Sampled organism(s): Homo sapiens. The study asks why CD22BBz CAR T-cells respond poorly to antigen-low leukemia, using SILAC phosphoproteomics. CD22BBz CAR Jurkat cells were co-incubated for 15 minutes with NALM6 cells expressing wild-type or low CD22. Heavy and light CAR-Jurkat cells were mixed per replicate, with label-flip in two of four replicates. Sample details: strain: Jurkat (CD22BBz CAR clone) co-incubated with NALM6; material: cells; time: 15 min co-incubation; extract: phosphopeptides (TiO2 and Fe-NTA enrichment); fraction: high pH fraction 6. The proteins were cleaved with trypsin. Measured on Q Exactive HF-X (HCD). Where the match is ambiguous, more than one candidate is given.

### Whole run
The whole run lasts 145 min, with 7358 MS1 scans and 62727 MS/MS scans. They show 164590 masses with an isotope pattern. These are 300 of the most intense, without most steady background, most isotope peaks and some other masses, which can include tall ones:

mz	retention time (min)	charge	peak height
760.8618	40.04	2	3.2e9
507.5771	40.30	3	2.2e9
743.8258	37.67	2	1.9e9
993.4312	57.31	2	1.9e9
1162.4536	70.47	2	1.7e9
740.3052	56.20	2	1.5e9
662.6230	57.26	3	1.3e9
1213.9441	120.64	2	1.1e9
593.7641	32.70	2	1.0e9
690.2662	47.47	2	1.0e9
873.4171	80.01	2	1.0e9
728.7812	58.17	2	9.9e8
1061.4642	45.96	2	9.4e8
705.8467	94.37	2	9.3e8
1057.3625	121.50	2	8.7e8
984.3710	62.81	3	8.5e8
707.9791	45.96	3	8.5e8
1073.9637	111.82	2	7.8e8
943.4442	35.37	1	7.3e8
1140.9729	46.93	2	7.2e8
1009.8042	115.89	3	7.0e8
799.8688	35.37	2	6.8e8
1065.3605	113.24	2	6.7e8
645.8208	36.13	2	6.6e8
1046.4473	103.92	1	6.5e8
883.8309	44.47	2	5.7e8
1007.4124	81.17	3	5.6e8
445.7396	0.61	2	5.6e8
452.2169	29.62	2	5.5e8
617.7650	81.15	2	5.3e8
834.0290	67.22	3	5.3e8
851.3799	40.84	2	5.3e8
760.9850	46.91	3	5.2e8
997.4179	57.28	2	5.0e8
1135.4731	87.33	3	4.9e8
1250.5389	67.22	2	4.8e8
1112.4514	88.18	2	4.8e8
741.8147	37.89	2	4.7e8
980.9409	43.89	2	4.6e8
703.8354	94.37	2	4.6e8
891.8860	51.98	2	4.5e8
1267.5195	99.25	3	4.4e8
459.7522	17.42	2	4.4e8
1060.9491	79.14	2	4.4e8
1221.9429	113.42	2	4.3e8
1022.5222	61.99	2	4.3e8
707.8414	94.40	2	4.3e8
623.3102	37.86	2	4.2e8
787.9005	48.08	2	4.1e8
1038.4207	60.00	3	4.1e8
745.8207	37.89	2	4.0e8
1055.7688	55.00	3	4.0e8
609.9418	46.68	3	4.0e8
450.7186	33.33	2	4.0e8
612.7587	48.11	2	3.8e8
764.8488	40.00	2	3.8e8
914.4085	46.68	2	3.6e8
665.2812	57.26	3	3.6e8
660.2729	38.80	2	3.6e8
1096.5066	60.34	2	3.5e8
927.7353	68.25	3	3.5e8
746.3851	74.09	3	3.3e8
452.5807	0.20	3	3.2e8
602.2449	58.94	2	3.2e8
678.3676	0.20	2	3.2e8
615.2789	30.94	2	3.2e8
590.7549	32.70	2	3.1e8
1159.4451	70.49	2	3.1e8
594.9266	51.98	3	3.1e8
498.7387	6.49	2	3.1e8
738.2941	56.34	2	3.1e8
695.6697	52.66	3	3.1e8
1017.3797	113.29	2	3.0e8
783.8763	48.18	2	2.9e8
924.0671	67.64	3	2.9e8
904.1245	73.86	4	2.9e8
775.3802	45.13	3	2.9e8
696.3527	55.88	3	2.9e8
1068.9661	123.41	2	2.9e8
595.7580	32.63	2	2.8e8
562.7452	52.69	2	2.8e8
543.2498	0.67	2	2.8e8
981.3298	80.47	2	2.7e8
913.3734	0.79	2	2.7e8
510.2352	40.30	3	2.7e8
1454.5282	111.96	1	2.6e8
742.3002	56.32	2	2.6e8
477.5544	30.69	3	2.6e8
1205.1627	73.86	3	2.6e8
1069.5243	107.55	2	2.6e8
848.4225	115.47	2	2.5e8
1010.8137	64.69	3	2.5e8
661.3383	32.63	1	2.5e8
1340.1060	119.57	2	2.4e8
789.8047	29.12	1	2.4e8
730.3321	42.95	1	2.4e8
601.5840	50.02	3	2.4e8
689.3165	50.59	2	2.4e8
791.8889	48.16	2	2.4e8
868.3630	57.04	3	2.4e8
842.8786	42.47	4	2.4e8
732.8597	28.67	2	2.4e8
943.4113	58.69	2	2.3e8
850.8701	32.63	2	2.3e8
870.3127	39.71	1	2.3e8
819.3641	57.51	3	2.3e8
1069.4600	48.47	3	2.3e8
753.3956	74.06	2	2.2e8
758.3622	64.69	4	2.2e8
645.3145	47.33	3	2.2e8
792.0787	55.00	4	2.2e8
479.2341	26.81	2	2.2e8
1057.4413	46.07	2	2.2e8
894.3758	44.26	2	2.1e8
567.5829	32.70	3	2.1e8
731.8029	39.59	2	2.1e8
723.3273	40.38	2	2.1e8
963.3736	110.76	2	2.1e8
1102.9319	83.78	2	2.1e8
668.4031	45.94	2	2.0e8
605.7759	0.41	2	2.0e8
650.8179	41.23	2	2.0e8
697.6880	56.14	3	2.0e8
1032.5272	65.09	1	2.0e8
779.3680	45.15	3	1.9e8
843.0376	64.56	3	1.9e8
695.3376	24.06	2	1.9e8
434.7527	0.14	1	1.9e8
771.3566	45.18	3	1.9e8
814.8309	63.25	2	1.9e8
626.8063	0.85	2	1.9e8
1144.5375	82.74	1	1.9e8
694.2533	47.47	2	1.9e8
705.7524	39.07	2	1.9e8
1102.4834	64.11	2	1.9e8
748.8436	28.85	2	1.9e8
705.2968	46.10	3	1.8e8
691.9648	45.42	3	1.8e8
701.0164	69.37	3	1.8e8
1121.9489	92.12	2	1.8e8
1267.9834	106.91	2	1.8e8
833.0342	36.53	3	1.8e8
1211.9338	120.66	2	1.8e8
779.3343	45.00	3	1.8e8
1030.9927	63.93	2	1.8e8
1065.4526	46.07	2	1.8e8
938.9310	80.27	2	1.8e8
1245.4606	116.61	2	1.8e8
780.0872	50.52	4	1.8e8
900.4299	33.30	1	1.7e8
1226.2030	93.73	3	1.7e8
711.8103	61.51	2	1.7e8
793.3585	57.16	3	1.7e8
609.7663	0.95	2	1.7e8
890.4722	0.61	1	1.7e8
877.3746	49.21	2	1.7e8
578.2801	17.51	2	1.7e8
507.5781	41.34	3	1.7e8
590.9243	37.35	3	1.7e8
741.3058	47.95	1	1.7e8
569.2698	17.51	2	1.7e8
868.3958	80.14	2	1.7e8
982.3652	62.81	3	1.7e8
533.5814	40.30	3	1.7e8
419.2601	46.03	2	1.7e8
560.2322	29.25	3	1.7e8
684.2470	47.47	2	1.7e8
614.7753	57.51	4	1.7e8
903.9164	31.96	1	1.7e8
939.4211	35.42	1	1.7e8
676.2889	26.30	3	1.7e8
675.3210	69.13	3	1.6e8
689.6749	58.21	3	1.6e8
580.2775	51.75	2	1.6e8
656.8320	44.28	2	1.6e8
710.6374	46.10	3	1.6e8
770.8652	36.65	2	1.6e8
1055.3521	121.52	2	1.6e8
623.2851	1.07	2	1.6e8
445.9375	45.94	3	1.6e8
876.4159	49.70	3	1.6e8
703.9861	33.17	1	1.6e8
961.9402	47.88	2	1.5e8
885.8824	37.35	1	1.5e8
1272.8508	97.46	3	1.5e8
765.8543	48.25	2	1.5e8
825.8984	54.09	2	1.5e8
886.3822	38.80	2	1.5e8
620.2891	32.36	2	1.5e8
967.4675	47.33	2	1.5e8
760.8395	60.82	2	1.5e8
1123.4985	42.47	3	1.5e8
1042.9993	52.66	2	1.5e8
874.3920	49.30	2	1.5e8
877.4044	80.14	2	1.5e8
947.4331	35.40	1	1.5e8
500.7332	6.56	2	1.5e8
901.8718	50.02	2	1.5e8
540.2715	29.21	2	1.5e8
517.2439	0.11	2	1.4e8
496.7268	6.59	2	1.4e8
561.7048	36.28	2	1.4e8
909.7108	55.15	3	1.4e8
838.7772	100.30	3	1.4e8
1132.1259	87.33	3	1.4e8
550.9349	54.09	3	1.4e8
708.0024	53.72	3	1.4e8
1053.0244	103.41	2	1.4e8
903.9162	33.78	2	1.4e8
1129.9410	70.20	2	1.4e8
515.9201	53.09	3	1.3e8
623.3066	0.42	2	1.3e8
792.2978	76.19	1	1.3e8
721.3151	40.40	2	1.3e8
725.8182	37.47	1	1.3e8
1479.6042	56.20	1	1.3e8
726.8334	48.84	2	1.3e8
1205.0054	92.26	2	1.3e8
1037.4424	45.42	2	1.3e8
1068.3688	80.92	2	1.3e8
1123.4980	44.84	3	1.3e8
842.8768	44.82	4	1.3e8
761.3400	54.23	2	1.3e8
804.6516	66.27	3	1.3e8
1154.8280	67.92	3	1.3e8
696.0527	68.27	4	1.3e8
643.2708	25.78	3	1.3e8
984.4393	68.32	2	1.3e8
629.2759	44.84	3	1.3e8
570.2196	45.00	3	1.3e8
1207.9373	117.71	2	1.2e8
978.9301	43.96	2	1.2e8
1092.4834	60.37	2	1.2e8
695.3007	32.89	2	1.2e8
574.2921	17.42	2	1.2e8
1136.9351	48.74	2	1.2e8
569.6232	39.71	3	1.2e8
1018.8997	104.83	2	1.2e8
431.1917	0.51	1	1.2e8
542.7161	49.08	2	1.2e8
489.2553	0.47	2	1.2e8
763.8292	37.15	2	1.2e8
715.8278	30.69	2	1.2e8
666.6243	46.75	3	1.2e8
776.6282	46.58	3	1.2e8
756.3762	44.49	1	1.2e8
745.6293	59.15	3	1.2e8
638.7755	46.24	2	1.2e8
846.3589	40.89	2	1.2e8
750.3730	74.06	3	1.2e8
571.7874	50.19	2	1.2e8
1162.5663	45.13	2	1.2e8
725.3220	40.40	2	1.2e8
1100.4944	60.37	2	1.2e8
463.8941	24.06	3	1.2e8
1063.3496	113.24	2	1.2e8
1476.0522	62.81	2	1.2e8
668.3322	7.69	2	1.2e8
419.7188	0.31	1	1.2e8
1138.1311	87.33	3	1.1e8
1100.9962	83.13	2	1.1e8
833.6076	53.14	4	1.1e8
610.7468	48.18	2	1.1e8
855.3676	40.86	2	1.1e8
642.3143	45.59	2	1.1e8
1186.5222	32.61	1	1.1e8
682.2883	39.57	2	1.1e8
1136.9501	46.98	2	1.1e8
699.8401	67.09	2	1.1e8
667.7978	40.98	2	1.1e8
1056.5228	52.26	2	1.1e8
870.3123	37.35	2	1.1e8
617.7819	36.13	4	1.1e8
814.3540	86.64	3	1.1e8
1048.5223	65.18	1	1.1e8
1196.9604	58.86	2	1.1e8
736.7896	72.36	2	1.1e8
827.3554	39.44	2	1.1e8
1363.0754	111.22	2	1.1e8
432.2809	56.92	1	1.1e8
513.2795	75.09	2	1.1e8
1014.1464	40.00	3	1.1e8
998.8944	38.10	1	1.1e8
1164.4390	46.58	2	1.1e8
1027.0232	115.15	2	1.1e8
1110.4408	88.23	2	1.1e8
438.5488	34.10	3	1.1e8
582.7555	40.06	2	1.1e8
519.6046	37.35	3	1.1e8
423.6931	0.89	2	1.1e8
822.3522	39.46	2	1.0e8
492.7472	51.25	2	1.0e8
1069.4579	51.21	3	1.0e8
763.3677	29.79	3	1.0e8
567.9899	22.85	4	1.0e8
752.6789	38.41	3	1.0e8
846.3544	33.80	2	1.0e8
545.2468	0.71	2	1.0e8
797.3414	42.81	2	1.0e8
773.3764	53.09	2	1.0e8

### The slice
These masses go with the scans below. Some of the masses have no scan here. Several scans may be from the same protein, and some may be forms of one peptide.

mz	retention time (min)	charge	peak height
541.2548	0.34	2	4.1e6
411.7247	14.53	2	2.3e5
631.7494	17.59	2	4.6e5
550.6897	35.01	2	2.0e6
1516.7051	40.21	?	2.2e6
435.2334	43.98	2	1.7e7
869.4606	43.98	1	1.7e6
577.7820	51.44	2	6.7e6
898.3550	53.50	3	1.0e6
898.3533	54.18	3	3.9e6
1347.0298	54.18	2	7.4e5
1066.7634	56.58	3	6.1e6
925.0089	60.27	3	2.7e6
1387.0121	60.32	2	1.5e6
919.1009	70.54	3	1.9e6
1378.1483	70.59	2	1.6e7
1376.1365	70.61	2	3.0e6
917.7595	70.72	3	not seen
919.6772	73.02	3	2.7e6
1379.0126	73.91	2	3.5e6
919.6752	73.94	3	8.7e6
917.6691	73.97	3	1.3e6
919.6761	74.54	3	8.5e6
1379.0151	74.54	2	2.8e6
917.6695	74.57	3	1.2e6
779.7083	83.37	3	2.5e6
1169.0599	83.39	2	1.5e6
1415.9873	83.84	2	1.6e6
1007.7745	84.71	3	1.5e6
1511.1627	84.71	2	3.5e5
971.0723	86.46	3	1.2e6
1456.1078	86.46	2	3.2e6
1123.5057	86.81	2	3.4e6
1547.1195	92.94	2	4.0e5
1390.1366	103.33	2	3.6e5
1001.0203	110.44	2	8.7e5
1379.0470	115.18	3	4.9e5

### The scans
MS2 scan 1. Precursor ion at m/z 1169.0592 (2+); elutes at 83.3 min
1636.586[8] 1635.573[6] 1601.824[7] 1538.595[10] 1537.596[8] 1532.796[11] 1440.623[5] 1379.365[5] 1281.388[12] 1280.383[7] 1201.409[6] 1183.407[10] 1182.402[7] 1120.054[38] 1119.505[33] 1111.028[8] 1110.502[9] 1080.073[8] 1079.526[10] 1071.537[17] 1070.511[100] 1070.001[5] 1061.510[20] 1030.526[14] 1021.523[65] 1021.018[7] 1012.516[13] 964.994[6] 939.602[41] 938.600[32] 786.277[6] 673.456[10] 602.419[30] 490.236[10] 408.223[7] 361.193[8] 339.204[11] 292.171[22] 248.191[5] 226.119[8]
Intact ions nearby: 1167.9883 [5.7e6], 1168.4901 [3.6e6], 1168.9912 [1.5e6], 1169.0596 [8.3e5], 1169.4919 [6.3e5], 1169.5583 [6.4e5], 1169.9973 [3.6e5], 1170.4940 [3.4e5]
Ranking:
1) VAAS(ph)PK(+4)S(ph)PTAALNESLVEC(cam)PK(+4) - 80%
Marked peaks:
mz,ion
1120.054,precursor-H3PO4++
1119.505,y20++
1061.510,y9-H2O
1532.796,y14
1079.526,y9
1110.502,y20-H2O++
1111.028,y20-NH3++
1601.824,y15-H3PO4
408.223,y3
964.994,y17++
248.191,y2

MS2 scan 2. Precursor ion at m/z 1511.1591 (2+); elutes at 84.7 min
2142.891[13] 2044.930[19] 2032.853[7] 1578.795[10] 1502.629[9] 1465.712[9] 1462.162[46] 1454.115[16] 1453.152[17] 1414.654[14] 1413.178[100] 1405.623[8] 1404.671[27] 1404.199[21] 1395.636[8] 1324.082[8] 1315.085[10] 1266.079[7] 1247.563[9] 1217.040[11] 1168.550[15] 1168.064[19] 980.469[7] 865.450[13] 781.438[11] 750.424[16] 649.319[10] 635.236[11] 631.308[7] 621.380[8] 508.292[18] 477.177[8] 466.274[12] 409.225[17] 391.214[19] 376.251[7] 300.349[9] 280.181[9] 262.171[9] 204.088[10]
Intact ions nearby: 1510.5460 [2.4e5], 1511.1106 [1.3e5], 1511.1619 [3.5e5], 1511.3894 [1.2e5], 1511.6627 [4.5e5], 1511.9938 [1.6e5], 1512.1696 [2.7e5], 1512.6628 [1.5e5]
Ranking:
1) YLVDGTK(+4)PNAGSEEIS(ph)S(ph)EDDELVEEK(+4) - 98%
Marked peaks:
mz,ion
1462.162,precursor-H3PO4++
391.214,y3-H2O
508.292,y4
409.225,y3
750.424,y6
865.450,y7
2142.891,y19-H3PO4
1217.040,y22-H3PO4++
781.438,b7
1578.795,b15
649.319,b6
280.181,y2
1502.629,precursor-NH3++
1465.712,b14
262.171,y2-H2O
621.380,y5
1324.082,y24-H3PO4++
980.469,y8
631.308,b6-H2O

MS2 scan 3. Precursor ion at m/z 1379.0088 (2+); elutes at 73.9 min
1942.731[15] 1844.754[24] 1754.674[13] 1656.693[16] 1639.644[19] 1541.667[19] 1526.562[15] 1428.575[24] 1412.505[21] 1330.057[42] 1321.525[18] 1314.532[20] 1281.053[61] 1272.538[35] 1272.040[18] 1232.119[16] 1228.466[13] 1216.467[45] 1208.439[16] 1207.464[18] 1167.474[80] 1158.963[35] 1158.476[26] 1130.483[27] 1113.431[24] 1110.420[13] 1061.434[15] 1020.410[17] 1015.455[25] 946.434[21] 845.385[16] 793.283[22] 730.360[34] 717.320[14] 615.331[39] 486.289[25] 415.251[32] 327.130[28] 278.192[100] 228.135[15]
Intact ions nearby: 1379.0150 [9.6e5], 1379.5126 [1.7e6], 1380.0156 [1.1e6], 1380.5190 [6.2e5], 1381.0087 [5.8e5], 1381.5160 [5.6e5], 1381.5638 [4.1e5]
Ranking:
1) INPDNYGMDLNS(ph)DDS(ph)TDDEAHPR(+6) - 95%
Marked peaks:
mz,ion
278.192,y2
1216.467,y21-H3PO4++
615.331,y5
730.360,y6
415.251,y3
327.130,internal NPD
1130.483,y10-H3PO4
1015.455,y9-H3PO4
486.289,y4
1113.431,y9
946.434,y8
1412.505,y12-H3PO4
1639.644,y14-H3PO4
1020.410,b9
845.385,y7
228.135,b2
1942.731,y17-H3PO4
1526.562,y13-H3PO4
717.320,b6
1754.674,y15-H3PO4
1110.420,y19-H3PO4++
1228.466,y10

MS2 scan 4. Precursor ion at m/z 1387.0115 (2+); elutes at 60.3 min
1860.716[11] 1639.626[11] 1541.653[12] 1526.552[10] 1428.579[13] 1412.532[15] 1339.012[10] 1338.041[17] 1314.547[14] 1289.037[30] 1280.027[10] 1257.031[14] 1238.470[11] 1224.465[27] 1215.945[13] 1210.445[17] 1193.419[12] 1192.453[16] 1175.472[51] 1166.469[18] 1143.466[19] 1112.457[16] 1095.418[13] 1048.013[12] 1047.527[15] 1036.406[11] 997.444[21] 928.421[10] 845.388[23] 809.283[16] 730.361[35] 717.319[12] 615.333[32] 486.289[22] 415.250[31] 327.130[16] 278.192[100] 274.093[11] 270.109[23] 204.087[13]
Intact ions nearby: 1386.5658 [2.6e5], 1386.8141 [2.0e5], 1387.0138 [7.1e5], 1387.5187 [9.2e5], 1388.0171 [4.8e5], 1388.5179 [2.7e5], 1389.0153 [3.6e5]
Compared with scan 3, the neutral mass is about 16.01 Da heavier. Recurring here: that scan's b6, y2, y3, y4, y5, y6 and y7. Moved by the same mass: scan 3's b9 to 1036.406.
Ranking:
1) INPDNYGM(ox)DLNSDDS(ph)T(ph)DDEAHPR(+6) - 99%
Marked peaks:
mz,ion
278.192,y2
730.361,y6
615.333,y5
415.250,y3
1224.465,y21-H3PO4++
845.388,y7
486.289,y4
1210.445,y10-H3PO4
327.130,internal NPD
1095.418,y9-H3PO4
717.319,b6
1639.626,y14-H3PO4
1036.406,b9
928.421,y8-H3PO4
1526.552,y13-H3PO4

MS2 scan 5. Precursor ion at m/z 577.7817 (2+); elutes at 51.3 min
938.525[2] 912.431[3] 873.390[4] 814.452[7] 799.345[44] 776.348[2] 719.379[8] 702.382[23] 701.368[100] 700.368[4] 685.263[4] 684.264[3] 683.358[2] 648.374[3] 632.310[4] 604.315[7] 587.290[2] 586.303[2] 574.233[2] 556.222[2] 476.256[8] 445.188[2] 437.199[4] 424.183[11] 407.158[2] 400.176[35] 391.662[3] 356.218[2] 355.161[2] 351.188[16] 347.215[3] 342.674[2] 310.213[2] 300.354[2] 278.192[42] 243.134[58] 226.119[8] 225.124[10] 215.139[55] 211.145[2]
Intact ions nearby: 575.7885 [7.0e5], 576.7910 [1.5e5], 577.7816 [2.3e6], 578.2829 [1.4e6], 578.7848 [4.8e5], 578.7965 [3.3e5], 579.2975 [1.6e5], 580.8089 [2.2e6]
Ranking:
1) ELIPQES(ph)PR(+6) - 99%
Marked peaks:
mz,ion
701.368,y6-H3PO4
243.134,b2
215.139,a2
799.345,y6
278.192,y2
400.176,y6++
351.188,y6-H3PO4++
225.124,b2-H2O
476.256,y4-H3PO4
226.119,internal PQ
814.452,y7-H3PO4
604.315,y5-H3PO4
685.263,y5-NH3
912.431,y7
391.662,y6-NH3++
347.215,y3-H3PO4
556.222,y4-H2O
574.233,y4
211.145,internal IP
445.188,y3
356.218,b3
355.161,internal PQE

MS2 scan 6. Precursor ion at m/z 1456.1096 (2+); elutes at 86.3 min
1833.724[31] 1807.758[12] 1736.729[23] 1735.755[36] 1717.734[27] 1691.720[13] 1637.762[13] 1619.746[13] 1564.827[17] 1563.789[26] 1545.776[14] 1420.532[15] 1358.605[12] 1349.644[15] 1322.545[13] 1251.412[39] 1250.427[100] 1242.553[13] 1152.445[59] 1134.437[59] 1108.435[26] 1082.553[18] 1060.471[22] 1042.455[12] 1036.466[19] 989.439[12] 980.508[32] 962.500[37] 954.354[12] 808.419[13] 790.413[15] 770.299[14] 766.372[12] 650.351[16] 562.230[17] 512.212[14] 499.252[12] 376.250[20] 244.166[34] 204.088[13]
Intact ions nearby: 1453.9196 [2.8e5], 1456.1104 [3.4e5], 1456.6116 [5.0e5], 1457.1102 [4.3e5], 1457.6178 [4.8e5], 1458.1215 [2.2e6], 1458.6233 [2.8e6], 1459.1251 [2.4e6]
Ranking:
1) TLS(ph)PTPASATAPTSQGIPTS(ph)DEEST(ph)PK - 60%
2) TLS(ph)PTPASATAPTSQGIPT(ph)SDEEST(ph)PK - 15%
3) TLS(ph)PTPASATAPTSQGIPT(ph)SDEES(ph)TPK - 5%
Same sequence; the site is what is uncertain.
Marked peaks for the leading candidate:
mz,ion
1250.427,y10
1152.445,y10-H3PO4
1735.755,y16-H3PO4
244.166,y2
980.508,b11-H3PO4
1833.724,y16
1060.471,b11-H2O
562.230,b5-H2O
650.351,b7-H3PO4
1420.532,y12
770.299,y6
512.212,y4
1322.545,y12-H3PO4
808.419,b9-H3PO4
954.354,y8-H3PO4
989.439,b10-H2O
499.252,internal PASATA

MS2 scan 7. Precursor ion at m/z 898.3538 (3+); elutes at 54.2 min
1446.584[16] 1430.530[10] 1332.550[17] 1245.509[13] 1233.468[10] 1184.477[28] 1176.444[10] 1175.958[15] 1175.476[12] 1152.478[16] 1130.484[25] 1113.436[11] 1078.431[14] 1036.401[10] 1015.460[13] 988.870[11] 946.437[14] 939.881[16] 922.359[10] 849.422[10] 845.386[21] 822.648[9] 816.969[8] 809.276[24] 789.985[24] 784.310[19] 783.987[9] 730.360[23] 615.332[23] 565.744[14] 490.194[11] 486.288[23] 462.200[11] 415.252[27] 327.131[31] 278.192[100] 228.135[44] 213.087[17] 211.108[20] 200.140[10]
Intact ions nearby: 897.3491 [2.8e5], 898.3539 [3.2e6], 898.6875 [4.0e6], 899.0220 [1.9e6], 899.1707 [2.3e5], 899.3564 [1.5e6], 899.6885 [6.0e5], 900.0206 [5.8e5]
Against scan 4, the neutral mass is about 79.97 Da lighter. Recurring here: scan 4's b9, y2, y3, y4, y5, y6 and y7.
Ranking:
1) INPDNYGM(ox)DLNSDDS(ph)TDDEAHPR(+6) - 95%
Marked peaks:
mz,ion
278.192,y2
228.135,b2
327.131,internal NPD
1184.477,y21-H3PO4++
415.252,y3
1130.484,y10-H3PO4
730.360,y6
615.332,y5
486.288,y4
845.386,y7
211.108,b2-NH3
1332.550,b12-H2O
213.087,internal PD
1446.584,y13-H3PO4
939.881,y17-H3PO4++
565.744,y10-H3PO4++
946.437,y8
1078.431,y19-H3PO4++
1015.460,y9-H3PO4
1113.436,y9
490.194,internal PDNY
988.870,y17++
1233.468,y21++
1036.401,b9
1430.530,y12
200.140,a2
822.648,y21+++

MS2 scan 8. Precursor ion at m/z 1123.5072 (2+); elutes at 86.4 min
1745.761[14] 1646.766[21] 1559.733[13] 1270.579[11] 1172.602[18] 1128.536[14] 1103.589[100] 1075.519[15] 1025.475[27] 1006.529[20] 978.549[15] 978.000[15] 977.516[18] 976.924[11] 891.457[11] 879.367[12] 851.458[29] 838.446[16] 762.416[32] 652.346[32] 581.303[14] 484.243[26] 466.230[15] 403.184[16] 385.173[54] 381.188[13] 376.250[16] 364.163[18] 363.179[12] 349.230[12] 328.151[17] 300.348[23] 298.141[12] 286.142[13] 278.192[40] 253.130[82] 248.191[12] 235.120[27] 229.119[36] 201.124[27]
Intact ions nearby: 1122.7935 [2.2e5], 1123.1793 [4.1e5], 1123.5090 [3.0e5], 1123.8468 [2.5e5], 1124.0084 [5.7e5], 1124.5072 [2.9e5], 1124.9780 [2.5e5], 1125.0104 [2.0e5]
Ranking:
1) DSLSVSSNDAS(ph)PPASVASLQPH - 98%
Marked peaks:
mz,ion
1103.589,y11
253.130,y2
385.173,b4-H2O
652.346,y6
235.120,y2-H2O
201.124,internal SL
484.243,b5-H2O
1646.766,y17-H3PO4
1006.529,y10
364.163,y3-NH3
1172.602,y12-H3PO4
403.184,b4
838.446,y8
581.303,y5
381.188,y3
1559.733,y16-H3PO4
298.141,b3-H2O
363.179,y3-H2O
891.457,y9-H2O
1270.579,y12

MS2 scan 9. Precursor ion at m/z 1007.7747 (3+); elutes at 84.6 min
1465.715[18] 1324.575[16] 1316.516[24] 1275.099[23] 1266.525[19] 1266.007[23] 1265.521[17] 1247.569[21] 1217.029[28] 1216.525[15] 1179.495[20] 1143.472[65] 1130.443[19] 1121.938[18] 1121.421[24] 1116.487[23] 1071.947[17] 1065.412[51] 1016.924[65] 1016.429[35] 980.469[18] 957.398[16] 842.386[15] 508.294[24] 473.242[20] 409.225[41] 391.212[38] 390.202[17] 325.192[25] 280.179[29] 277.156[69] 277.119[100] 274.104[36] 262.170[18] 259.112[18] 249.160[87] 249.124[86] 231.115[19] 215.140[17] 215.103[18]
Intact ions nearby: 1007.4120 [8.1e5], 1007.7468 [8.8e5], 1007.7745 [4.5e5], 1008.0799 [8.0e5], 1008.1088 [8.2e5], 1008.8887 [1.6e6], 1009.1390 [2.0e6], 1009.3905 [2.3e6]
Same neutral mass as scan 2, in a different charge state and at about the same time. Recurring here: scan 2's b14, y2, y3, y4 and y8.
Ranking:
1) YLVDGTK(+4)PNAGSEEIS(ph)S(ph)EDDELVEEK(+4) - 80%
Marked peaks:
mz,ion
249.160,a2
277.156,b2
409.225,y3
391.212,y3-H2O
274.104,internal DGT
280.179,y2
1217.029,y22-H3PO4++
508.294,y4
473.242,b4-H2O
1465.715,b14
980.469,y8
262.170,y2-H2O
1071.947,y19-H3PO4++

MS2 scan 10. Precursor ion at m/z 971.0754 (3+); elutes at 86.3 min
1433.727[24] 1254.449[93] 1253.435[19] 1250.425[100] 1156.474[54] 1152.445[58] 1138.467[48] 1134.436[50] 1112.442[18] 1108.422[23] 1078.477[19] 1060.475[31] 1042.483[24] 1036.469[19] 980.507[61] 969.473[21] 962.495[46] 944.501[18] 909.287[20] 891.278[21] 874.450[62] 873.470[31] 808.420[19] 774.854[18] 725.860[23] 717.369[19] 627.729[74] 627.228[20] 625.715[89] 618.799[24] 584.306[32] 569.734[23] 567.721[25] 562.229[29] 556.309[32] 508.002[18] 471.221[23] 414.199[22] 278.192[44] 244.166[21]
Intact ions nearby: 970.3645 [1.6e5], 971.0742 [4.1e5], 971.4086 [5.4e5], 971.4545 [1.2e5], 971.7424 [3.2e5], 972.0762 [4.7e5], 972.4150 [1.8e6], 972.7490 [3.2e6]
Ranking:
1) TLS(ph)PTPASATAPTSQGIPTSDEES(ph)T(ph)PK - 25%
2) TLS(ph)PTPASATAPTSQGIPTS(ph)DEES(ph)TPK - 15%
3) TLS(ph)PTPASATAPTSQGIPT(ph)SDEEST(ph)PK - 5%
4) TLS(ph)PTPASATAPTSQGIPT(ph)SDEES(ph)TPK - 5%
Same sequence; the site is what is uncertain.
Marked peaks for the leading candidate:
mz,ion
1250.425,y10
625.715,y10++
980.507,b11-H3PO4
1152.445,y10-H3PO4
584.306,internal PTSQGI
1060.475,b11-H2O
562.229,b5-H2O
471.221,internal PTSQG
414.199,internal PTSQ
244.166,y2
1078.477,b11
808.420,b9-H3PO4

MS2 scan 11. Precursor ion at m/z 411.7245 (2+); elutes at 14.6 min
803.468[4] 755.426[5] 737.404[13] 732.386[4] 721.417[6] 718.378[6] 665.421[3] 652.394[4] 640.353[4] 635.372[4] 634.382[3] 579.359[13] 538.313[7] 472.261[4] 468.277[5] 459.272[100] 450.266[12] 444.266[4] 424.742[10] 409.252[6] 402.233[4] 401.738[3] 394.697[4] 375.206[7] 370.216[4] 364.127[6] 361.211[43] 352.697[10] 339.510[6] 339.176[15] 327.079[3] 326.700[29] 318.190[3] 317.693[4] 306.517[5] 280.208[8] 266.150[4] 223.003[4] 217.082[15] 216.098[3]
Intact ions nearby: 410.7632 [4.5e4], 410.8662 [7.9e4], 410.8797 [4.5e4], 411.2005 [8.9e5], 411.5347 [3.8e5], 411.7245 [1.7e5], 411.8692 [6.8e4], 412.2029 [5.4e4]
Ranking:
1) NEGIEVR(+6) - 50%
Marked peaks:
mz,ion
579.359,y5
280.208,y2
409.252,y3
216.098,a2

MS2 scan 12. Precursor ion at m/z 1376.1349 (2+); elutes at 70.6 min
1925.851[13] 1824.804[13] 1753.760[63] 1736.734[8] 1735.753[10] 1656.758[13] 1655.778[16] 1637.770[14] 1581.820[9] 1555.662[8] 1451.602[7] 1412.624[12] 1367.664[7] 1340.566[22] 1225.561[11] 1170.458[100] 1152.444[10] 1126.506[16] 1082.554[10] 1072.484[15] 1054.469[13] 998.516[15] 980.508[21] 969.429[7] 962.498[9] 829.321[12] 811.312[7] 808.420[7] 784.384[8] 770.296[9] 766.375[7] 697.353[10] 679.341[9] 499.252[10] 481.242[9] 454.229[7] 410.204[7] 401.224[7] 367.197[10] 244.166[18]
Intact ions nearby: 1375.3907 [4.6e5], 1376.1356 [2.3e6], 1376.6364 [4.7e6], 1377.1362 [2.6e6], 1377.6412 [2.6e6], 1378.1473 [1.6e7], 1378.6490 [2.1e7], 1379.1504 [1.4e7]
Ranking:
1) TLSPTPASATAPTSQGIPTSDEEST(ph)PK - 60%
2) TLSPTPASATAPTSQGIPTSDEES(ph)TPK - 25%
Same sequence; the site is what is uncertain.
Marked peaks for the leading candidate:
mz,ion
1170.458,y10
1753.760,y16
1340.566,y12
980.508,b11-H2O
244.166,y2
1126.506,y22++
1655.778,y16-H3PO4
1072.484,y10-H3PO4
998.516,b11
1925.851,y18
1824.804,y17
1225.561,y24++
499.252,internal PASATA
1735.753,y16-H2O
367.197,internal PTPA
1152.444,y10-H2O
770.296,y6
1581.820,b17
1736.734,y16-NH3
1555.662,y14
808.420,b9-H2O
454.229,internal PTPAS
1451.602,y13-NH3

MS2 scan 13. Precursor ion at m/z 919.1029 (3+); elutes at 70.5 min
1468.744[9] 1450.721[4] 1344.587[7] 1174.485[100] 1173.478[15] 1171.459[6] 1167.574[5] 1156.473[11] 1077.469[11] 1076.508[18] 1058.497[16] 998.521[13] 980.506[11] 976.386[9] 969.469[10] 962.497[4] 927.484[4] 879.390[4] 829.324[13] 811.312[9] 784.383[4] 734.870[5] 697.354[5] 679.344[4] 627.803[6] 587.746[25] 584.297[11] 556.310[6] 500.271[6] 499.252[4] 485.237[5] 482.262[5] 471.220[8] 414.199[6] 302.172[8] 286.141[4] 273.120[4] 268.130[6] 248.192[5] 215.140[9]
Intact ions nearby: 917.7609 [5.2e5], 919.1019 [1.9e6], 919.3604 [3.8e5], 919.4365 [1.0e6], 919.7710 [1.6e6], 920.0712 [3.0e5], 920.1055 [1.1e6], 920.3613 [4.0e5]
Ranking:
1) TLSPTPASATAPTSQGIPTSDEEST(ph)PK(+4) - 50%
2) TLSPTPASATAPTSQGIPTSDEES(ph)TPK(+4) - 30%
3) TLSPTPASATAPTSQGIPTS(ph)DEESTPK(+4) - 5%
Same sequence; the site is what is uncertain.
Marked peaks for the leading candidate:
mz,ion
1174.485,y10
587.746,y10++
1076.508,y10-H3PO4
998.521,b11
980.506,b11-H2O
1156.473,y10-H2O
215.140,b2
976.386,y8
1468.744,b16
302.172,b3
471.220,internal PTSQG
1344.587,y12
500.271,b5
414.199,internal PTSQ
268.130,internal SPT-H2O
248.192,y2
482.262,b5-H2O
286.141,internal SPT
1450.721,b16-H2O
927.484,b10
273.120,internal SQG
499.252,internal PASATA
879.390,y16++

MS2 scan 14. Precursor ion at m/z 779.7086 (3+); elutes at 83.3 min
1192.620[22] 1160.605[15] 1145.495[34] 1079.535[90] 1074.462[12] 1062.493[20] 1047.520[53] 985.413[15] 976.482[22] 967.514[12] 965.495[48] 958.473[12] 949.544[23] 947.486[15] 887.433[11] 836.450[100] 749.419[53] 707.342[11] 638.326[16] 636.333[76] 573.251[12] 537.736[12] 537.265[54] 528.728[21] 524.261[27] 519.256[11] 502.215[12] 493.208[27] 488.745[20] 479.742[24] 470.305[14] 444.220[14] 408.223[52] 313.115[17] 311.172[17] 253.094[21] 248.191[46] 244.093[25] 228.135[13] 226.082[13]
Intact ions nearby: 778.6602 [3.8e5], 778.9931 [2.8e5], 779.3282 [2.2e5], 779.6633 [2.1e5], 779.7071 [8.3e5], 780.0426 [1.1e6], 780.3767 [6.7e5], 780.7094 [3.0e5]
Ranking:
1) VAAS(ph)PK(+4)S(ph)PTAALNESLVEC(cam)PK(+4) - 99%
Marked peaks:
mz,ion
836.450,y7
1079.535,y9
636.333,y5
537.265,y4
749.419,y6
1047.520,b11-H3PO4
408.223,y3
965.495,y8
248.191,y2
1145.495,b11
524.261,b11-H3PO4++
493.208,b9-H2O++
244.093,internal NE
976.482,b10-H3PO4
1192.620,y10
528.728,b10-H2O++
488.745,b10-H3PO4++
311.172,b4-H3PO4
638.326,b6
985.413,b9-H2O
947.486,y8-H2O
1160.605,b12-H3PO4
226.082,internal NE-H2O
228.135,internal LN
573.251,b11++
537.736,b10++
1074.462,b10
502.215,b9++
707.342,b7-H3PO4
519.256,y4-H2O

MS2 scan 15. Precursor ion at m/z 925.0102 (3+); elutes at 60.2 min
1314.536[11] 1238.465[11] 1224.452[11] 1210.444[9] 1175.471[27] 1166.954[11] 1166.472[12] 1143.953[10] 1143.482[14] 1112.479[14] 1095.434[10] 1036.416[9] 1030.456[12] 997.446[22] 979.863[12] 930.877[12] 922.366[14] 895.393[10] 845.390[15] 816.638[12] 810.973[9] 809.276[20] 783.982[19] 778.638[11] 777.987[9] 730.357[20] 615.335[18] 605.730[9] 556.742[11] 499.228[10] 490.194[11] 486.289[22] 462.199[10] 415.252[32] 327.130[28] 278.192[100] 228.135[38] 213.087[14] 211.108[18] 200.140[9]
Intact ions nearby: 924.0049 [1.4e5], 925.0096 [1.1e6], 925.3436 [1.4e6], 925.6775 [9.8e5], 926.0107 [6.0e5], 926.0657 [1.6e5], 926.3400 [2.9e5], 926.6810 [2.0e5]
The same neutral mass as scan 4, in a different charge state and at about the same time. Recurring here: scan 4's b9, y2, y3, y4, y5, y6 and y7.
Ranking:
1) INPDNYGM(ox)DLNSDDS(ph)T(ph)DDEAHPR(+6) - 98%
Marked peaks:
mz,ion
278.192,y2
228.135,b2
415.252,y3
327.130,internal NPD
486.289,y4
730.357,y6
211.108,b2-NH3
615.335,y5
845.390,y7
213.087,internal PD
979.863,y17-H3PO4++
1224.452,y21-H3PO4++
490.194,internal PDNY
605.730,y10-H3PO4++
1036.416,b9
1210.444,y10-H3PO4
200.140,a2

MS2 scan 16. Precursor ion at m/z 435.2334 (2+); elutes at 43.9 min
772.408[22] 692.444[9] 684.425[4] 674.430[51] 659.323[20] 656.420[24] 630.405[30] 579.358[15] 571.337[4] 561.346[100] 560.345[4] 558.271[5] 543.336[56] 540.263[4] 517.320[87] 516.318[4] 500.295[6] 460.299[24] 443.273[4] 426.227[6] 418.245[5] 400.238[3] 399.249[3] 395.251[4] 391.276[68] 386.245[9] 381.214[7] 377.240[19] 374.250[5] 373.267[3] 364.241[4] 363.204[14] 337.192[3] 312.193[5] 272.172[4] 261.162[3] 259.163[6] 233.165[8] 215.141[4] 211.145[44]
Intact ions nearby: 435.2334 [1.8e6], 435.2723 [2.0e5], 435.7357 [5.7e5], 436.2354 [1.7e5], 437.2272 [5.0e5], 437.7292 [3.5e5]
Ranking:
1) TLPS(ph)PIR(+6) - 95%
Marked peaks:
mz,ion
391.276,y3
460.299,y4-H3PO4
386.245,precursor-H3PO4++
381.214,b4-H3PO4
426.227,precursor-H2O++
558.271,y4
312.193,b3
374.250,y3-NH3
540.263,y4-H2O
215.141,b2
373.267,y3-H2O

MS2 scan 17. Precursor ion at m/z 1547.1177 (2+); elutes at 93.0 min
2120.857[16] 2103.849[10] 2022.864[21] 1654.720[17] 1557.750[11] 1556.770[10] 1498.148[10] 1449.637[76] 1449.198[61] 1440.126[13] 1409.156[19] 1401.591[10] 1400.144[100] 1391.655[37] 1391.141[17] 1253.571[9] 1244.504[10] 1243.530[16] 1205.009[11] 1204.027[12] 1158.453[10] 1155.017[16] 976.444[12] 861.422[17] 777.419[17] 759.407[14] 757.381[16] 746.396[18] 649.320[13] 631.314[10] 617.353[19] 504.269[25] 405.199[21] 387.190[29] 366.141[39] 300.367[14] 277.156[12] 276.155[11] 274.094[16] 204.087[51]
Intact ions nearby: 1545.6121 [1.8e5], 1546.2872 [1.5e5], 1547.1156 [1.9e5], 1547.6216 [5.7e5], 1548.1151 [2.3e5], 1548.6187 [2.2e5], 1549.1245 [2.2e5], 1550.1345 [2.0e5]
Ranking:
1) YLVDGTKPNAGS(ph)EEIS(ph)S(ph)EDDELVEEK - 75%
Marked peaks:
mz,ion
387.190,y3-H2O
504.269,y4
405.199,y3
617.353,y5
746.396,y6
1654.720,b15
777.419,b7
861.422,y7
759.407,b7-H2O
649.320,b6
277.156,b2
976.444,y8
276.155,y2
631.314,b6-H2O
1556.770,b15-H3PO4

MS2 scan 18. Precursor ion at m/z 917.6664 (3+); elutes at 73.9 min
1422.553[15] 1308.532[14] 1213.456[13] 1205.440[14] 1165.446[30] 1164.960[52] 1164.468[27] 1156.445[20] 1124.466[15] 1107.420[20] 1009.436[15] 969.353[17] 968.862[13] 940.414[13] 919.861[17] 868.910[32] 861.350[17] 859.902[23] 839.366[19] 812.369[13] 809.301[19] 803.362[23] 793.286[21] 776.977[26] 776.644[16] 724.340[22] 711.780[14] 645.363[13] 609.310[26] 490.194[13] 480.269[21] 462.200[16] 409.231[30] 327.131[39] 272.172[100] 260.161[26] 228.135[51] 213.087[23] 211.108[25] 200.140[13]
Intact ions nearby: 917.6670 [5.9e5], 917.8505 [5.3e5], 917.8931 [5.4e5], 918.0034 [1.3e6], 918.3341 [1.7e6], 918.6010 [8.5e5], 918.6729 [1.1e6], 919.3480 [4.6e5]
Relative to scan 3, this peptide measures about 6.03 Da lighter. The peaks in common include scan 3's b2. Shifted by that mass: scan 3's y2 to 272.172, y3 to 409.231, y4 to 480.269, y5 to 609.310, y6 to 724.340.
Ranking:
1) INPDNYGMDLNS(ph)DDS(ph)TDDEAHPR - 85%
Marked peaks:
mz,ion
272.172,y2
228.135,b2
327.131,internal NPD
409.231,y3
609.310,y5
211.108,b2-NH3
213.087,internal PD
724.340,y6
480.269,y4
1107.420,y9
839.366,y7
462.200,y8-NH3++
1124.466,y10-H3PO4
1009.436,y9-H3PO4
200.140,a2
1213.456,y21-H3PO4++
940.414,y8
490.194,internal PDNY
968.862,y17-H3PO4++

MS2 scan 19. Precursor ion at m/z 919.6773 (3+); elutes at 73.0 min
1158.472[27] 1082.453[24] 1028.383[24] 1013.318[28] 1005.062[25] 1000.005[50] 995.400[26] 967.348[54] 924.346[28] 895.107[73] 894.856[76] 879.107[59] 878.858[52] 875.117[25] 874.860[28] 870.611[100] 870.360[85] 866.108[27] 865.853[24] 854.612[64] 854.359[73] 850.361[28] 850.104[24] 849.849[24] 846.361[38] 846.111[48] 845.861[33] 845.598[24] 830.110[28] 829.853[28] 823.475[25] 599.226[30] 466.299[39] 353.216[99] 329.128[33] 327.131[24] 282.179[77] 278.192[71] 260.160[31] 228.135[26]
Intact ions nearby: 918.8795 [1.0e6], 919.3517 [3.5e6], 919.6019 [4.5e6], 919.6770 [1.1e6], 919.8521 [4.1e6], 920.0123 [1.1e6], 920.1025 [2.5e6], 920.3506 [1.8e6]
Ranking: unassigned

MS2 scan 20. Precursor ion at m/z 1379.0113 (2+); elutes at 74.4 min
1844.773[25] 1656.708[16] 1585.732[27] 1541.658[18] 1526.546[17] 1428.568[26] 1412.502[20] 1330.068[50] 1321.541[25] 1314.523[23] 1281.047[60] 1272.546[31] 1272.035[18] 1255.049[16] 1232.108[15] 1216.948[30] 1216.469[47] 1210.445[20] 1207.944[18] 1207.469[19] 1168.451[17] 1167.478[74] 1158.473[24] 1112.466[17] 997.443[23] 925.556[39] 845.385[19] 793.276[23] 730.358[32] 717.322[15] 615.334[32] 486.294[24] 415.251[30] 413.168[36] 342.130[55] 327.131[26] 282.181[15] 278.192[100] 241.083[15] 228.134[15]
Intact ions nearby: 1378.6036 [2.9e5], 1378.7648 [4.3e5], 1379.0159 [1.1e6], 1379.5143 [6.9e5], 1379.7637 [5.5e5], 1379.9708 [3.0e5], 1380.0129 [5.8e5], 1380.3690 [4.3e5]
Same precursor as scan 3. A modification may sit on another residue here, which would move the fragments between the two sites. The peaks in common include that scan's b2, b6, y2, y3, y4, y5, y6 and y7.
Ranking:
1) INPDNYGMDLNSDDS(ph)T(ph)DDEAHPR(+6) - 90%
Marked peaks:
mz,ion
278.192,y2
1216.469,y21-H3PO4++
615.334,y5
730.358,y6
415.251,y3
327.131,internal NPD
486.294,y4
1412.502,y12-H3PO4
1210.445,y10-H3PO4
845.385,y7
1526.546,y13-H3PO4
228.134,b2
717.322,b6

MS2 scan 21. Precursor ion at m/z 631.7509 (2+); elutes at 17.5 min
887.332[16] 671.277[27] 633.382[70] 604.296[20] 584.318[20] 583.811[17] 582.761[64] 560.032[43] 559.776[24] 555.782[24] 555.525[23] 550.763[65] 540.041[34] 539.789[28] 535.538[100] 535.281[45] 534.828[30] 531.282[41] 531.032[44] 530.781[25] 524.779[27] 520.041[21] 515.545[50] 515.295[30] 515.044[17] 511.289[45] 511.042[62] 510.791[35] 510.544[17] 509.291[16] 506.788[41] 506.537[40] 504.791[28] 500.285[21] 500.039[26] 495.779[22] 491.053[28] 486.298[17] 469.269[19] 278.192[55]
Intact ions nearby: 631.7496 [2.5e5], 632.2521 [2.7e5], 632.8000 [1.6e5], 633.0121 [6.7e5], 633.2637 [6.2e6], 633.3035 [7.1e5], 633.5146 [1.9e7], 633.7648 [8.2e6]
Ranking: no confident match

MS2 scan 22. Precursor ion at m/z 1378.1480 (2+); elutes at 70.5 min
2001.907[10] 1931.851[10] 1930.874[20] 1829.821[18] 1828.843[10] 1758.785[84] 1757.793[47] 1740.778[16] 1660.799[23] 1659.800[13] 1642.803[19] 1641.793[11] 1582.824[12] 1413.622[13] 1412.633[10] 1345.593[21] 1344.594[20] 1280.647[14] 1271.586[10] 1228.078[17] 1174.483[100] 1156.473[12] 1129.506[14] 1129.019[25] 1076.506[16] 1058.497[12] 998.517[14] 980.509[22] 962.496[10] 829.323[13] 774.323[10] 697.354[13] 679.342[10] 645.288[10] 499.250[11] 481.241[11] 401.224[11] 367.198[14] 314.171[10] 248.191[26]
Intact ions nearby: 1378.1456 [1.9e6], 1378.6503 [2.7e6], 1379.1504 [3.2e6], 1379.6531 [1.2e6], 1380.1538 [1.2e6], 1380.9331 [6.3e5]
Ranking:
1) TLSPTPASATAPTSQGIPTSDEEST(ph)PK(+4) - 65%
2) TLSPTPASATAPTSQGIPTSDEES(ph)TPK(+4) - 25%
Same sequence; the site is what is uncertain.
Marked peaks for the leading candidate:
mz,ion
1174.483,y10
1758.785,y16 isotope
1757.793,y16
248.191,y2
1660.799,y16-H3PO4 isotope
980.509,b11-H2O
1345.593,y12 isotope
1344.594,y12
1076.506,y10-H3PO4
1740.778,y16-NH3
998.517,b11
367.198,internal PTPA
1659.800,y16-H3PO4
1156.473,y10-H2O
499.250,internal PASATA
774.323,y6
645.288,y5
1828.843,y17

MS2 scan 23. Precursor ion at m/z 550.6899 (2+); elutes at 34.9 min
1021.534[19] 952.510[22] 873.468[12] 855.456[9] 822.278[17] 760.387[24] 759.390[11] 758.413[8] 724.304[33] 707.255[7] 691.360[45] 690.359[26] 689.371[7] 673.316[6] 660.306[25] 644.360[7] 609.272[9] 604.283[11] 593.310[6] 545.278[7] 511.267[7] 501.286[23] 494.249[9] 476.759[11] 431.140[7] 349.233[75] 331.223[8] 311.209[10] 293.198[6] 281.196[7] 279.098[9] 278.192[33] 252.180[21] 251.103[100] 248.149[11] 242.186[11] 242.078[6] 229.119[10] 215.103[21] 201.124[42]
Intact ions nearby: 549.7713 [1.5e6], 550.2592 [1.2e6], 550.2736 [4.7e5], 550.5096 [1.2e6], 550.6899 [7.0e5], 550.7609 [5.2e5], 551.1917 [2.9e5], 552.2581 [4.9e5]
Ranking:
1) DYDDM(ox)S(ph)PR(+6) - 99%
Marked peaks:
mz,ion
251.103,a2
724.304,y6-H3PO4
278.192,y2
822.278,y6
279.098,b2
609.272,y5-H3PO4
494.249,y4-H3PO4
707.255,y5

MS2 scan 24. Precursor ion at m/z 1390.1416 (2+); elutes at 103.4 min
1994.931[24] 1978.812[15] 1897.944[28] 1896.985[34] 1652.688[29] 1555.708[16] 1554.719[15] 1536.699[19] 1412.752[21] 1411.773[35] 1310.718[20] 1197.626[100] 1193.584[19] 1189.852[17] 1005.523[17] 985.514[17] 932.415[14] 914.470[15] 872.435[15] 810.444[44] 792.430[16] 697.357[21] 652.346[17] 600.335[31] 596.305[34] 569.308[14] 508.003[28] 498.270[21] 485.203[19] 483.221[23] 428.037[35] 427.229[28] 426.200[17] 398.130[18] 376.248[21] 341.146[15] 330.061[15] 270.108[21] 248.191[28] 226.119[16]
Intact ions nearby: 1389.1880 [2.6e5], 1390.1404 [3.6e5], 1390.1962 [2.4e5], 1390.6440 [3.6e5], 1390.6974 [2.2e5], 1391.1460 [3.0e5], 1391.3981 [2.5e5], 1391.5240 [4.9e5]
Ranking:
1) AAAAAAAATMALAAPSS(ph)PTPES(ph)PTM(ox)LTK(+4) - 30%
2) AAAAAAAATMALAAPSS(ph)PTPESPTM(ox)LT(ph)K(+4) - 15%
3) AAAAAAAATMALAAPSS(ph)PTPESPT(ph)M(ox)LTK(+4) - 10%
4) AAAAAAAATMALAAPSSPT(ph)PES(ph)PTM(ox)LTK(+4) - 10%
Same sequence; the site is what is uncertain.
Marked peaks for the leading candidate:
mz,ion
1652.688,y14
427.229,b6
498.270,b7
985.514,b12
1005.523,y9-H3PO4
652.346,b9-H2O
872.435,b11
1554.719,y14-H3PO4
569.308,b8

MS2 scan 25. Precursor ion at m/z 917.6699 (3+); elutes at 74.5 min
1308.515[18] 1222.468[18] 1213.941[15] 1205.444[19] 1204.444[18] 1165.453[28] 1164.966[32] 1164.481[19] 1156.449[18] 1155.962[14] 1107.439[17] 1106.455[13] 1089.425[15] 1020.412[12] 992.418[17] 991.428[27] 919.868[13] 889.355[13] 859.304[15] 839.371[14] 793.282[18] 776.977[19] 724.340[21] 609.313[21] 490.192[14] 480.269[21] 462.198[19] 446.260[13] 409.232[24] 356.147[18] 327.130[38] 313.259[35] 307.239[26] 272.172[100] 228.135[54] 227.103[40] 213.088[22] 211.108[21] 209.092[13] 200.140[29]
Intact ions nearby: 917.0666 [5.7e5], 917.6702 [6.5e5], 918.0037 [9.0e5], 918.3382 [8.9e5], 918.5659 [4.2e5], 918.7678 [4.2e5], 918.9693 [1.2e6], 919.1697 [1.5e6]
Ranking:
1) INPDNYGMDLNSDDS(ph)T(ph)DDEAHPR - 40%
2) INPDNYGMDLNS(ph)DDS(ph)TDDEAHPR - 30%
3) INPDNYGMDLNS(ph)DDST(ph)DDEAHPR - 15%
Same sequence; the site is what is uncertain.
Marked peaks for the leading candidate:
mz,ion
272.172,y2
228.135,b2
327.130,internal NPD
200.140,a2
409.232,y3
480.269,y4
609.313,y5
724.340,y6
211.108,b2-NH3
992.418,a9
490.192,internal PDNY
839.371,y7
1020.412,b9

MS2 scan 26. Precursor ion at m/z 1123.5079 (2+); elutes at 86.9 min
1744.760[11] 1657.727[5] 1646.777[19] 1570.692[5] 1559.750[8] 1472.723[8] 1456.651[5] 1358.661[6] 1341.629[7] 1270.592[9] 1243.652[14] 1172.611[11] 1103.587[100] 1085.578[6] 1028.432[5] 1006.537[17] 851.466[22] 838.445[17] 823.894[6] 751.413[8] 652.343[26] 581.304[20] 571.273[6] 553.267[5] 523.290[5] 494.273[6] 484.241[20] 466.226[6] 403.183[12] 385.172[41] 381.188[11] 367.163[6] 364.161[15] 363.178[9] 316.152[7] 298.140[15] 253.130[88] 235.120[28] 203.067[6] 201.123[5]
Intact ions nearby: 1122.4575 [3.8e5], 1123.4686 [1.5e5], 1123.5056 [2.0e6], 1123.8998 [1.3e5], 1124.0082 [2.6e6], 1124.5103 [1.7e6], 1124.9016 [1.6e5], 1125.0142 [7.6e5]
Same precursor as scan 8 and at about the same time. Recurring here: scan 8's y2, y3, y5, y6, y8, y10, y11 and y12.
Ranking:
1) DSLSVSSNDAS(ph)PPASVASLQPH - 99%
Marked peaks:
mz,ion
1103.587,y11
253.130,y2
385.172,b4-H2O
235.120,y2-H2O
652.343,y6
581.304,y5
484.241,b5-H2O
1646.777,y17-H3PO4
838.445,y8
1006.537,y10
364.161,y3-NH3
298.140,b3-H2O
1243.652,y13-H3PO4
403.183,b4
1172.611,y12-H3PO4
1744.760,y17
381.188,y3
1270.592,y12
363.178,y3-H2O
1559.750,y16-H3PO4
1472.723,y15-H3PO4
751.413,y7
1341.629,y13
316.152,b3
1085.578,y11-H2O
823.894,y17-H3PO4++
571.273,b6-H2O
494.273,y4
203.067,b2
1358.661,y14-H3PO4
201.123,internal SL
1657.727,y16
1456.651,y14
1570.692,y15
523.290,internal PPASVA

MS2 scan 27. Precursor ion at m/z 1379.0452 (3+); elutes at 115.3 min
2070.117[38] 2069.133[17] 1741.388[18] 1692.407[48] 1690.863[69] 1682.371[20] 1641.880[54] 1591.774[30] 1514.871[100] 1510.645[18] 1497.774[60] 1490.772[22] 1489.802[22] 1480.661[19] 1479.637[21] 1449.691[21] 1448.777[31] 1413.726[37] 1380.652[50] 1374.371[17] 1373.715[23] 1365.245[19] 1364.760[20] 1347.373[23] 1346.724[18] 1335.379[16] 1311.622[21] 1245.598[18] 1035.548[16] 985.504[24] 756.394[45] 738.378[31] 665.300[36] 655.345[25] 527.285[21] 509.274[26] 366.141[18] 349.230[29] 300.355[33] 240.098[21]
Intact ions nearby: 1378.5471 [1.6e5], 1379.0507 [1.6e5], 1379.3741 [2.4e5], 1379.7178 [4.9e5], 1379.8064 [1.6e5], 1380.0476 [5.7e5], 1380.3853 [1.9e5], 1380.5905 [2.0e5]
Ranking:
1) TPASGLQTPTSTPAPGSATR(+6)T(ph)PLTQDPASITDNLLQLPAR(+6) - 15%
2) TPASGLQTPTSTPAPGS(ph)ATR(+6)TPLTQDPASITDNLLQLPAR(+6) - 15%
3) TPASGLQTPTST(ph)PAPGSATR(+6)TPLTQDPASITDNLLQLPAR(+6) - 10%
4) TPASGLQTPTSTPAPGSAT(ph)R(+6)TPLTQDPASITDNLLQLPAR(+6) - 5%
Same sequence; the site is what is uncertain.
Marked peaks for the leading candidate:
mz,ion
1514.871,y14
756.394,b8
1448.777,y27++
738.378,b8-H2O
349.230,y3
509.274,b6-H2O
655.345,b7
527.285,b6
2069.133,y19

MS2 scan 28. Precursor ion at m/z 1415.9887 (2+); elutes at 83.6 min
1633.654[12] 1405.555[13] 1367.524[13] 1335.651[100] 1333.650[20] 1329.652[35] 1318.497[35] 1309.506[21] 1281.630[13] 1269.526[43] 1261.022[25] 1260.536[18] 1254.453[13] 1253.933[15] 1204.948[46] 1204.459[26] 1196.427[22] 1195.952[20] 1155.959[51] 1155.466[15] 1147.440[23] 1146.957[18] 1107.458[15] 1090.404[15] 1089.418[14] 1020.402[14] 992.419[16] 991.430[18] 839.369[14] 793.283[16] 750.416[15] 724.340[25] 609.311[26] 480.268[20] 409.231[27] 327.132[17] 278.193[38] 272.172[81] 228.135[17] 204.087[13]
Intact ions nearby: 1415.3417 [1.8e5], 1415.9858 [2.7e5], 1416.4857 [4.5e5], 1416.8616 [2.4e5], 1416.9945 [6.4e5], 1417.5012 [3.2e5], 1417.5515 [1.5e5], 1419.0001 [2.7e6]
Against scan 18, this peptide measures about 79.99 Da heavier. Recurring here: scan 18's b2, y2, y3, y4, y5, y6 and y7.
Ranking:
1) INPDNYGMDLNS(ph)DDS(ph)T(ph)DDEAHPR - 80%
Marked peaks:
mz,ion
272.172,y2
409.231,y3
609.311,y5
724.340,y6
480.268,y4
327.132,internal NPD
228.135,b2
992.419,a9
1020.402,b9
839.369,y7

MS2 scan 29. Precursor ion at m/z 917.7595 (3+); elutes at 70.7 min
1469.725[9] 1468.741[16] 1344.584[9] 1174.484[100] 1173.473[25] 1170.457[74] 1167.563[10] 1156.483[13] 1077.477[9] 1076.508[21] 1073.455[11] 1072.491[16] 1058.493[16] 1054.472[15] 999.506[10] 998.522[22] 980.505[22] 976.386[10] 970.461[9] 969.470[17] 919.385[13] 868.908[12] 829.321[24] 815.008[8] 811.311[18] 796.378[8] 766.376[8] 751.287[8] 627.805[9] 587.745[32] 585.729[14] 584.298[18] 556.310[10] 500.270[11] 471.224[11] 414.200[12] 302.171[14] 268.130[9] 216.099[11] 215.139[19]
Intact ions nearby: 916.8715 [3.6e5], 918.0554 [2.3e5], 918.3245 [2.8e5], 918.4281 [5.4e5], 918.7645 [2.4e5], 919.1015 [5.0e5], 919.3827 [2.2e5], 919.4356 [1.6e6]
Ranking:
1) TLSPTPASATAPTSQGIPTSDEEST(ph)PK - 35%
2) TLSPTPASATAPTSQGIPTSDEES(ph)TPK - 20%
Same sequence; the site is what is uncertain.
Marked peaks for the leading candidate:
mz,ion
1170.457,y10
998.522,b11
980.505,b11-H2O
215.139,b2
1468.741,b16
1072.491,y10-H3PO4
585.729,y10++
302.171,b3
414.200,internal PTSQ
500.270,b5

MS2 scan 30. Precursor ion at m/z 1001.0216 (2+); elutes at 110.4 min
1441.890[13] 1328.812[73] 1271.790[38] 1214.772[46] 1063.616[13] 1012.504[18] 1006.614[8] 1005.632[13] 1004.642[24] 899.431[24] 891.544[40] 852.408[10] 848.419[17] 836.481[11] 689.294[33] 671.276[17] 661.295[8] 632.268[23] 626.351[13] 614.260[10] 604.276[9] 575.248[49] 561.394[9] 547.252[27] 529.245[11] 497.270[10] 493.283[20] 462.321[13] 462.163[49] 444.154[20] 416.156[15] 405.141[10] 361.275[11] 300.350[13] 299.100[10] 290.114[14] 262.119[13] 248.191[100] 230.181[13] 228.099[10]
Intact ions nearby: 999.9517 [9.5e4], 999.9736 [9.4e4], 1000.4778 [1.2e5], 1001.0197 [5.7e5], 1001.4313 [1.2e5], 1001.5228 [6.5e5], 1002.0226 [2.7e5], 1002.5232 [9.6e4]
Ranking:
1) GS(ph)YGDLGGPIITTQVTIPK(+4) - 99%
Marked peaks:
mz,ion
248.191,y2
1328.812,y13
575.248,b6-H3PO4
462.163,b5-H3PO4
1214.772,y11
891.544,y8
1271.790,y12
689.294,b8-H3PO4
899.431,b10-H3PO4
1004.642,y9
632.268,b7-H3PO4
1012.504,b11-H3PO4
290.114,b3-H3PO4
462.321,y4
1441.890,y14
230.181,y2-H2O
361.275,y3
561.394,y5

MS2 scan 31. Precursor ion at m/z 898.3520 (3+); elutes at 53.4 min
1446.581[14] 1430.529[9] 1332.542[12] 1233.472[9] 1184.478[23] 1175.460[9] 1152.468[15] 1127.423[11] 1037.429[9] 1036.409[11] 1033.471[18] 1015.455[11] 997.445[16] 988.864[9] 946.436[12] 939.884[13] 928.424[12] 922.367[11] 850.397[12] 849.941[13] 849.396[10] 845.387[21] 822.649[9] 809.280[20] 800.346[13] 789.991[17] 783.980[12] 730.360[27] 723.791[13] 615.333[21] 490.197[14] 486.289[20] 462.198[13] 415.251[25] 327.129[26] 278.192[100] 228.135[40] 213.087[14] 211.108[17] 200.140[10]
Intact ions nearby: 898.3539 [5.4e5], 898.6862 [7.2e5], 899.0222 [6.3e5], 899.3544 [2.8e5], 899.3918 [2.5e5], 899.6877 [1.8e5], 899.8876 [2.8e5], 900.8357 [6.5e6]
Same precursor as scan 7. A modification may sit on another residue here, which would move the fragments between the two sites. Recurring here: scan 7's y4, y5, y6, y7, y8, y17++, y21++ and y21+++.
Ranking:
1) INPDNYGM(ox)DLNS(ph)DDSTDDEAHPR(+6) - 70%
2) INPDNYGM(ox)DLNSDDS(ph)TDDEAHPR(+6) - 25%
3) INPDNYGM(ox)DLNSDDST(ph)DDEAHPR(+6) - 5%
Same sequence; the site is what is uncertain.
Marked peaks for the leading candidate:
mz,ion
278.192,y2
228.135,b2
730.360,y6
327.129,internal NPD
415.251,y3
1184.478,y21-H3PO4++
845.387,y7
615.333,y5
486.289,y4
1033.471,y9
211.108,b2-NH3
213.087,internal PD
1446.581,y13-H3PO4
490.197,internal PDNY
939.884,y17-H3PO4++
723.791,y13-H3PO4++
946.436,y8
1332.542,b12-H3PO4
928.424,y8-H2O
1036.409,b9
1015.455,y9-H2O
1127.423,y19++
200.140,a2
1430.529,b12
822.649,y21+++
1233.472,y21++
988.864,y17++

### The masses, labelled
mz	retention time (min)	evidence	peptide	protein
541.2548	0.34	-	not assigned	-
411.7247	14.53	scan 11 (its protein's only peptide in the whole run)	NEGIEVR(+6) (uncertain)	NADK2, if the peptide is right (rests on one peptide)
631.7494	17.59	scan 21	not assigned	-
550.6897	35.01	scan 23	DYDDM(ox)S(ph)PR(+6)	HNRNPK
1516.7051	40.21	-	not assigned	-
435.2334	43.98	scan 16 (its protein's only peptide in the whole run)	TLPS(ph)PIR(+6)	GUCY2F (rests on one peptide)
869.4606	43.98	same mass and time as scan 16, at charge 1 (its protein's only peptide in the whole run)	TLPS(ph)PIR(+6)	GUCY2F (rests on one peptide)
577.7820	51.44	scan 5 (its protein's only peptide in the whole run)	ELIPQES(ph)PR(+6)	ESS2 (rests on one peptide)
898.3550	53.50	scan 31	INPDNYGM(ox)DLNS(ph)DDSTDDEAHPR(+6) (site uncertain)	INCENP
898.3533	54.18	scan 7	INPDNYGM(ox)DLNSDDS(ph)TDDEAHPR(+6)	INCENP
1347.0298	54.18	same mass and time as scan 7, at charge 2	INPDNYGM(ox)DLNSDDS(ph)TDDEAHPR(+6)	INCENP
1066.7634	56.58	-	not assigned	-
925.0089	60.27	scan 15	INPDNYGM(ox)DLNSDDS(ph)T(ph)DDEAHPR(+6)	INCENP
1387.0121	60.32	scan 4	INPDNYGM(ox)DLNSDDS(ph)T(ph)DDEAHPR(+6)	INCENP
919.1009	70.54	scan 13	TLSPTPASATAPTSQGIPTSDEEST(ph)PK(+4) (site uncertain)	INCENP
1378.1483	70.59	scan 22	TLSPTPASATAPTSQGIPTSDEEST(ph)PK(+4) (site uncertain)	INCENP
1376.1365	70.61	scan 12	TLSPTPASATAPTSQGIPTSDEEST(ph)PK (site uncertain)	INCENP
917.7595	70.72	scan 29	TLSPTPASATAPTSQGIPTSDEEST(ph)PK (only a guess)	INCENP, if the peptide is right
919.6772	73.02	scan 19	not assigned	-
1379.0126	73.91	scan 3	INPDNYGMDLNS(ph)DDS(ph)TDDEAHPR(+6)	INCENP
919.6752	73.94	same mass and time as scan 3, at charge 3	INPDNYGMDLNS(ph)DDS(ph)TDDEAHPR(+6)	INCENP
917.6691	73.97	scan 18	INPDNYGMDLNS(ph)DDS(ph)TDDEAHPR	INCENP
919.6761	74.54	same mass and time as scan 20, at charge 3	INPDNYGMDLNSDDS(ph)T(ph)DDEAHPR(+6)	INCENP
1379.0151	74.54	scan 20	INPDNYGMDLNSDDS(ph)T(ph)DDEAHPR(+6)	INCENP
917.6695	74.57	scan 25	INPDNYGMDLNSDDS(ph)T(ph)DDEAHPR (site uncertain)	INCENP
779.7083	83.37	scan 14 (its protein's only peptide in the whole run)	VAAS(ph)PK(+4)S(ph)PTAALNESLVEC(cam)PK(+4)	CEP55 (rests on one peptide)
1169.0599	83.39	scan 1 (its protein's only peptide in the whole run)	VAAS(ph)PK(+4)S(ph)PTAALNESLVEC(cam)PK(+4) (uncertain)	CEP55, if the peptide is right (rests on one peptide)
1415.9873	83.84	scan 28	INPDNYGMDLNS(ph)DDS(ph)T(ph)DDEAHPR (uncertain)	INCENP, if the peptide is right
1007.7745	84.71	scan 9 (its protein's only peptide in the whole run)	YLVDGTK(+4)PNAGSEEIS(ph)S(ph)EDDELVEEK(+4) (uncertain)	AATF, if the peptide is right (rests on one peptide)
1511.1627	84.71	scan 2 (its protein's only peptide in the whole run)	YLVDGTK(+4)PNAGSEEIS(ph)S(ph)EDDELVEEK(+4)	AATF (rests on one peptide)
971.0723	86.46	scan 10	TLS(ph)PTPASATAPTSQGIPTSDEES(ph)T(ph)PK (only a guess)	INCENP, if the peptide is right
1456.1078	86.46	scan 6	TLS(ph)PTPASATAPTSQGIPTS(ph)DEEST(ph)PK (uncertain)	INCENP, if the peptide is right
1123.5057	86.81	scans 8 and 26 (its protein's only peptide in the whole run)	DSLSVSSNDAS(ph)PPASVASLQPH	TRIO (rests on one peptide)
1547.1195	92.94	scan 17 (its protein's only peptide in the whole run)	YLVDGTKPNAGS(ph)EEIS(ph)S(ph)EDDELVEEK (uncertain)	AATF, if the peptide is right (rests on one peptide)
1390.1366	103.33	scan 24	AAAAAAAATMALAAPSS(ph)PTPES(ph)PTM(ox)LTK(+4) (only a guess)	INCENP, if the peptide is right
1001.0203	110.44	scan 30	GS(ph)YGDLGGPIITTQVTIPK(+4)	HNRNPK
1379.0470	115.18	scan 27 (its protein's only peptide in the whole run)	TPASGLQTPTSTPAPGSATR(+6)T(ph)PLTQDPASITDNLLQLPAR(+6) (only a guess)	ESS2, if the peptide is right (rests on one peptide)

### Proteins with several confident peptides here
- Scans 3, 4, 7, 12, 13, 15, 18, 20, 22, 25 and 31: 2 peptides of Inner centromere protein (INCENP, Q9NQS7). These scans cover residues 195-221 and 817-839 of its 918 residues. Scans 6, 10, 24, 28 and 29 may belong here too.
- Scans 23 and 30: 2 peptides of Heterogeneous nuclear ribonucleoprotein K (HNRNPK, P61978). These scans cover residues 279-286 and 378-396 of its 463 residues.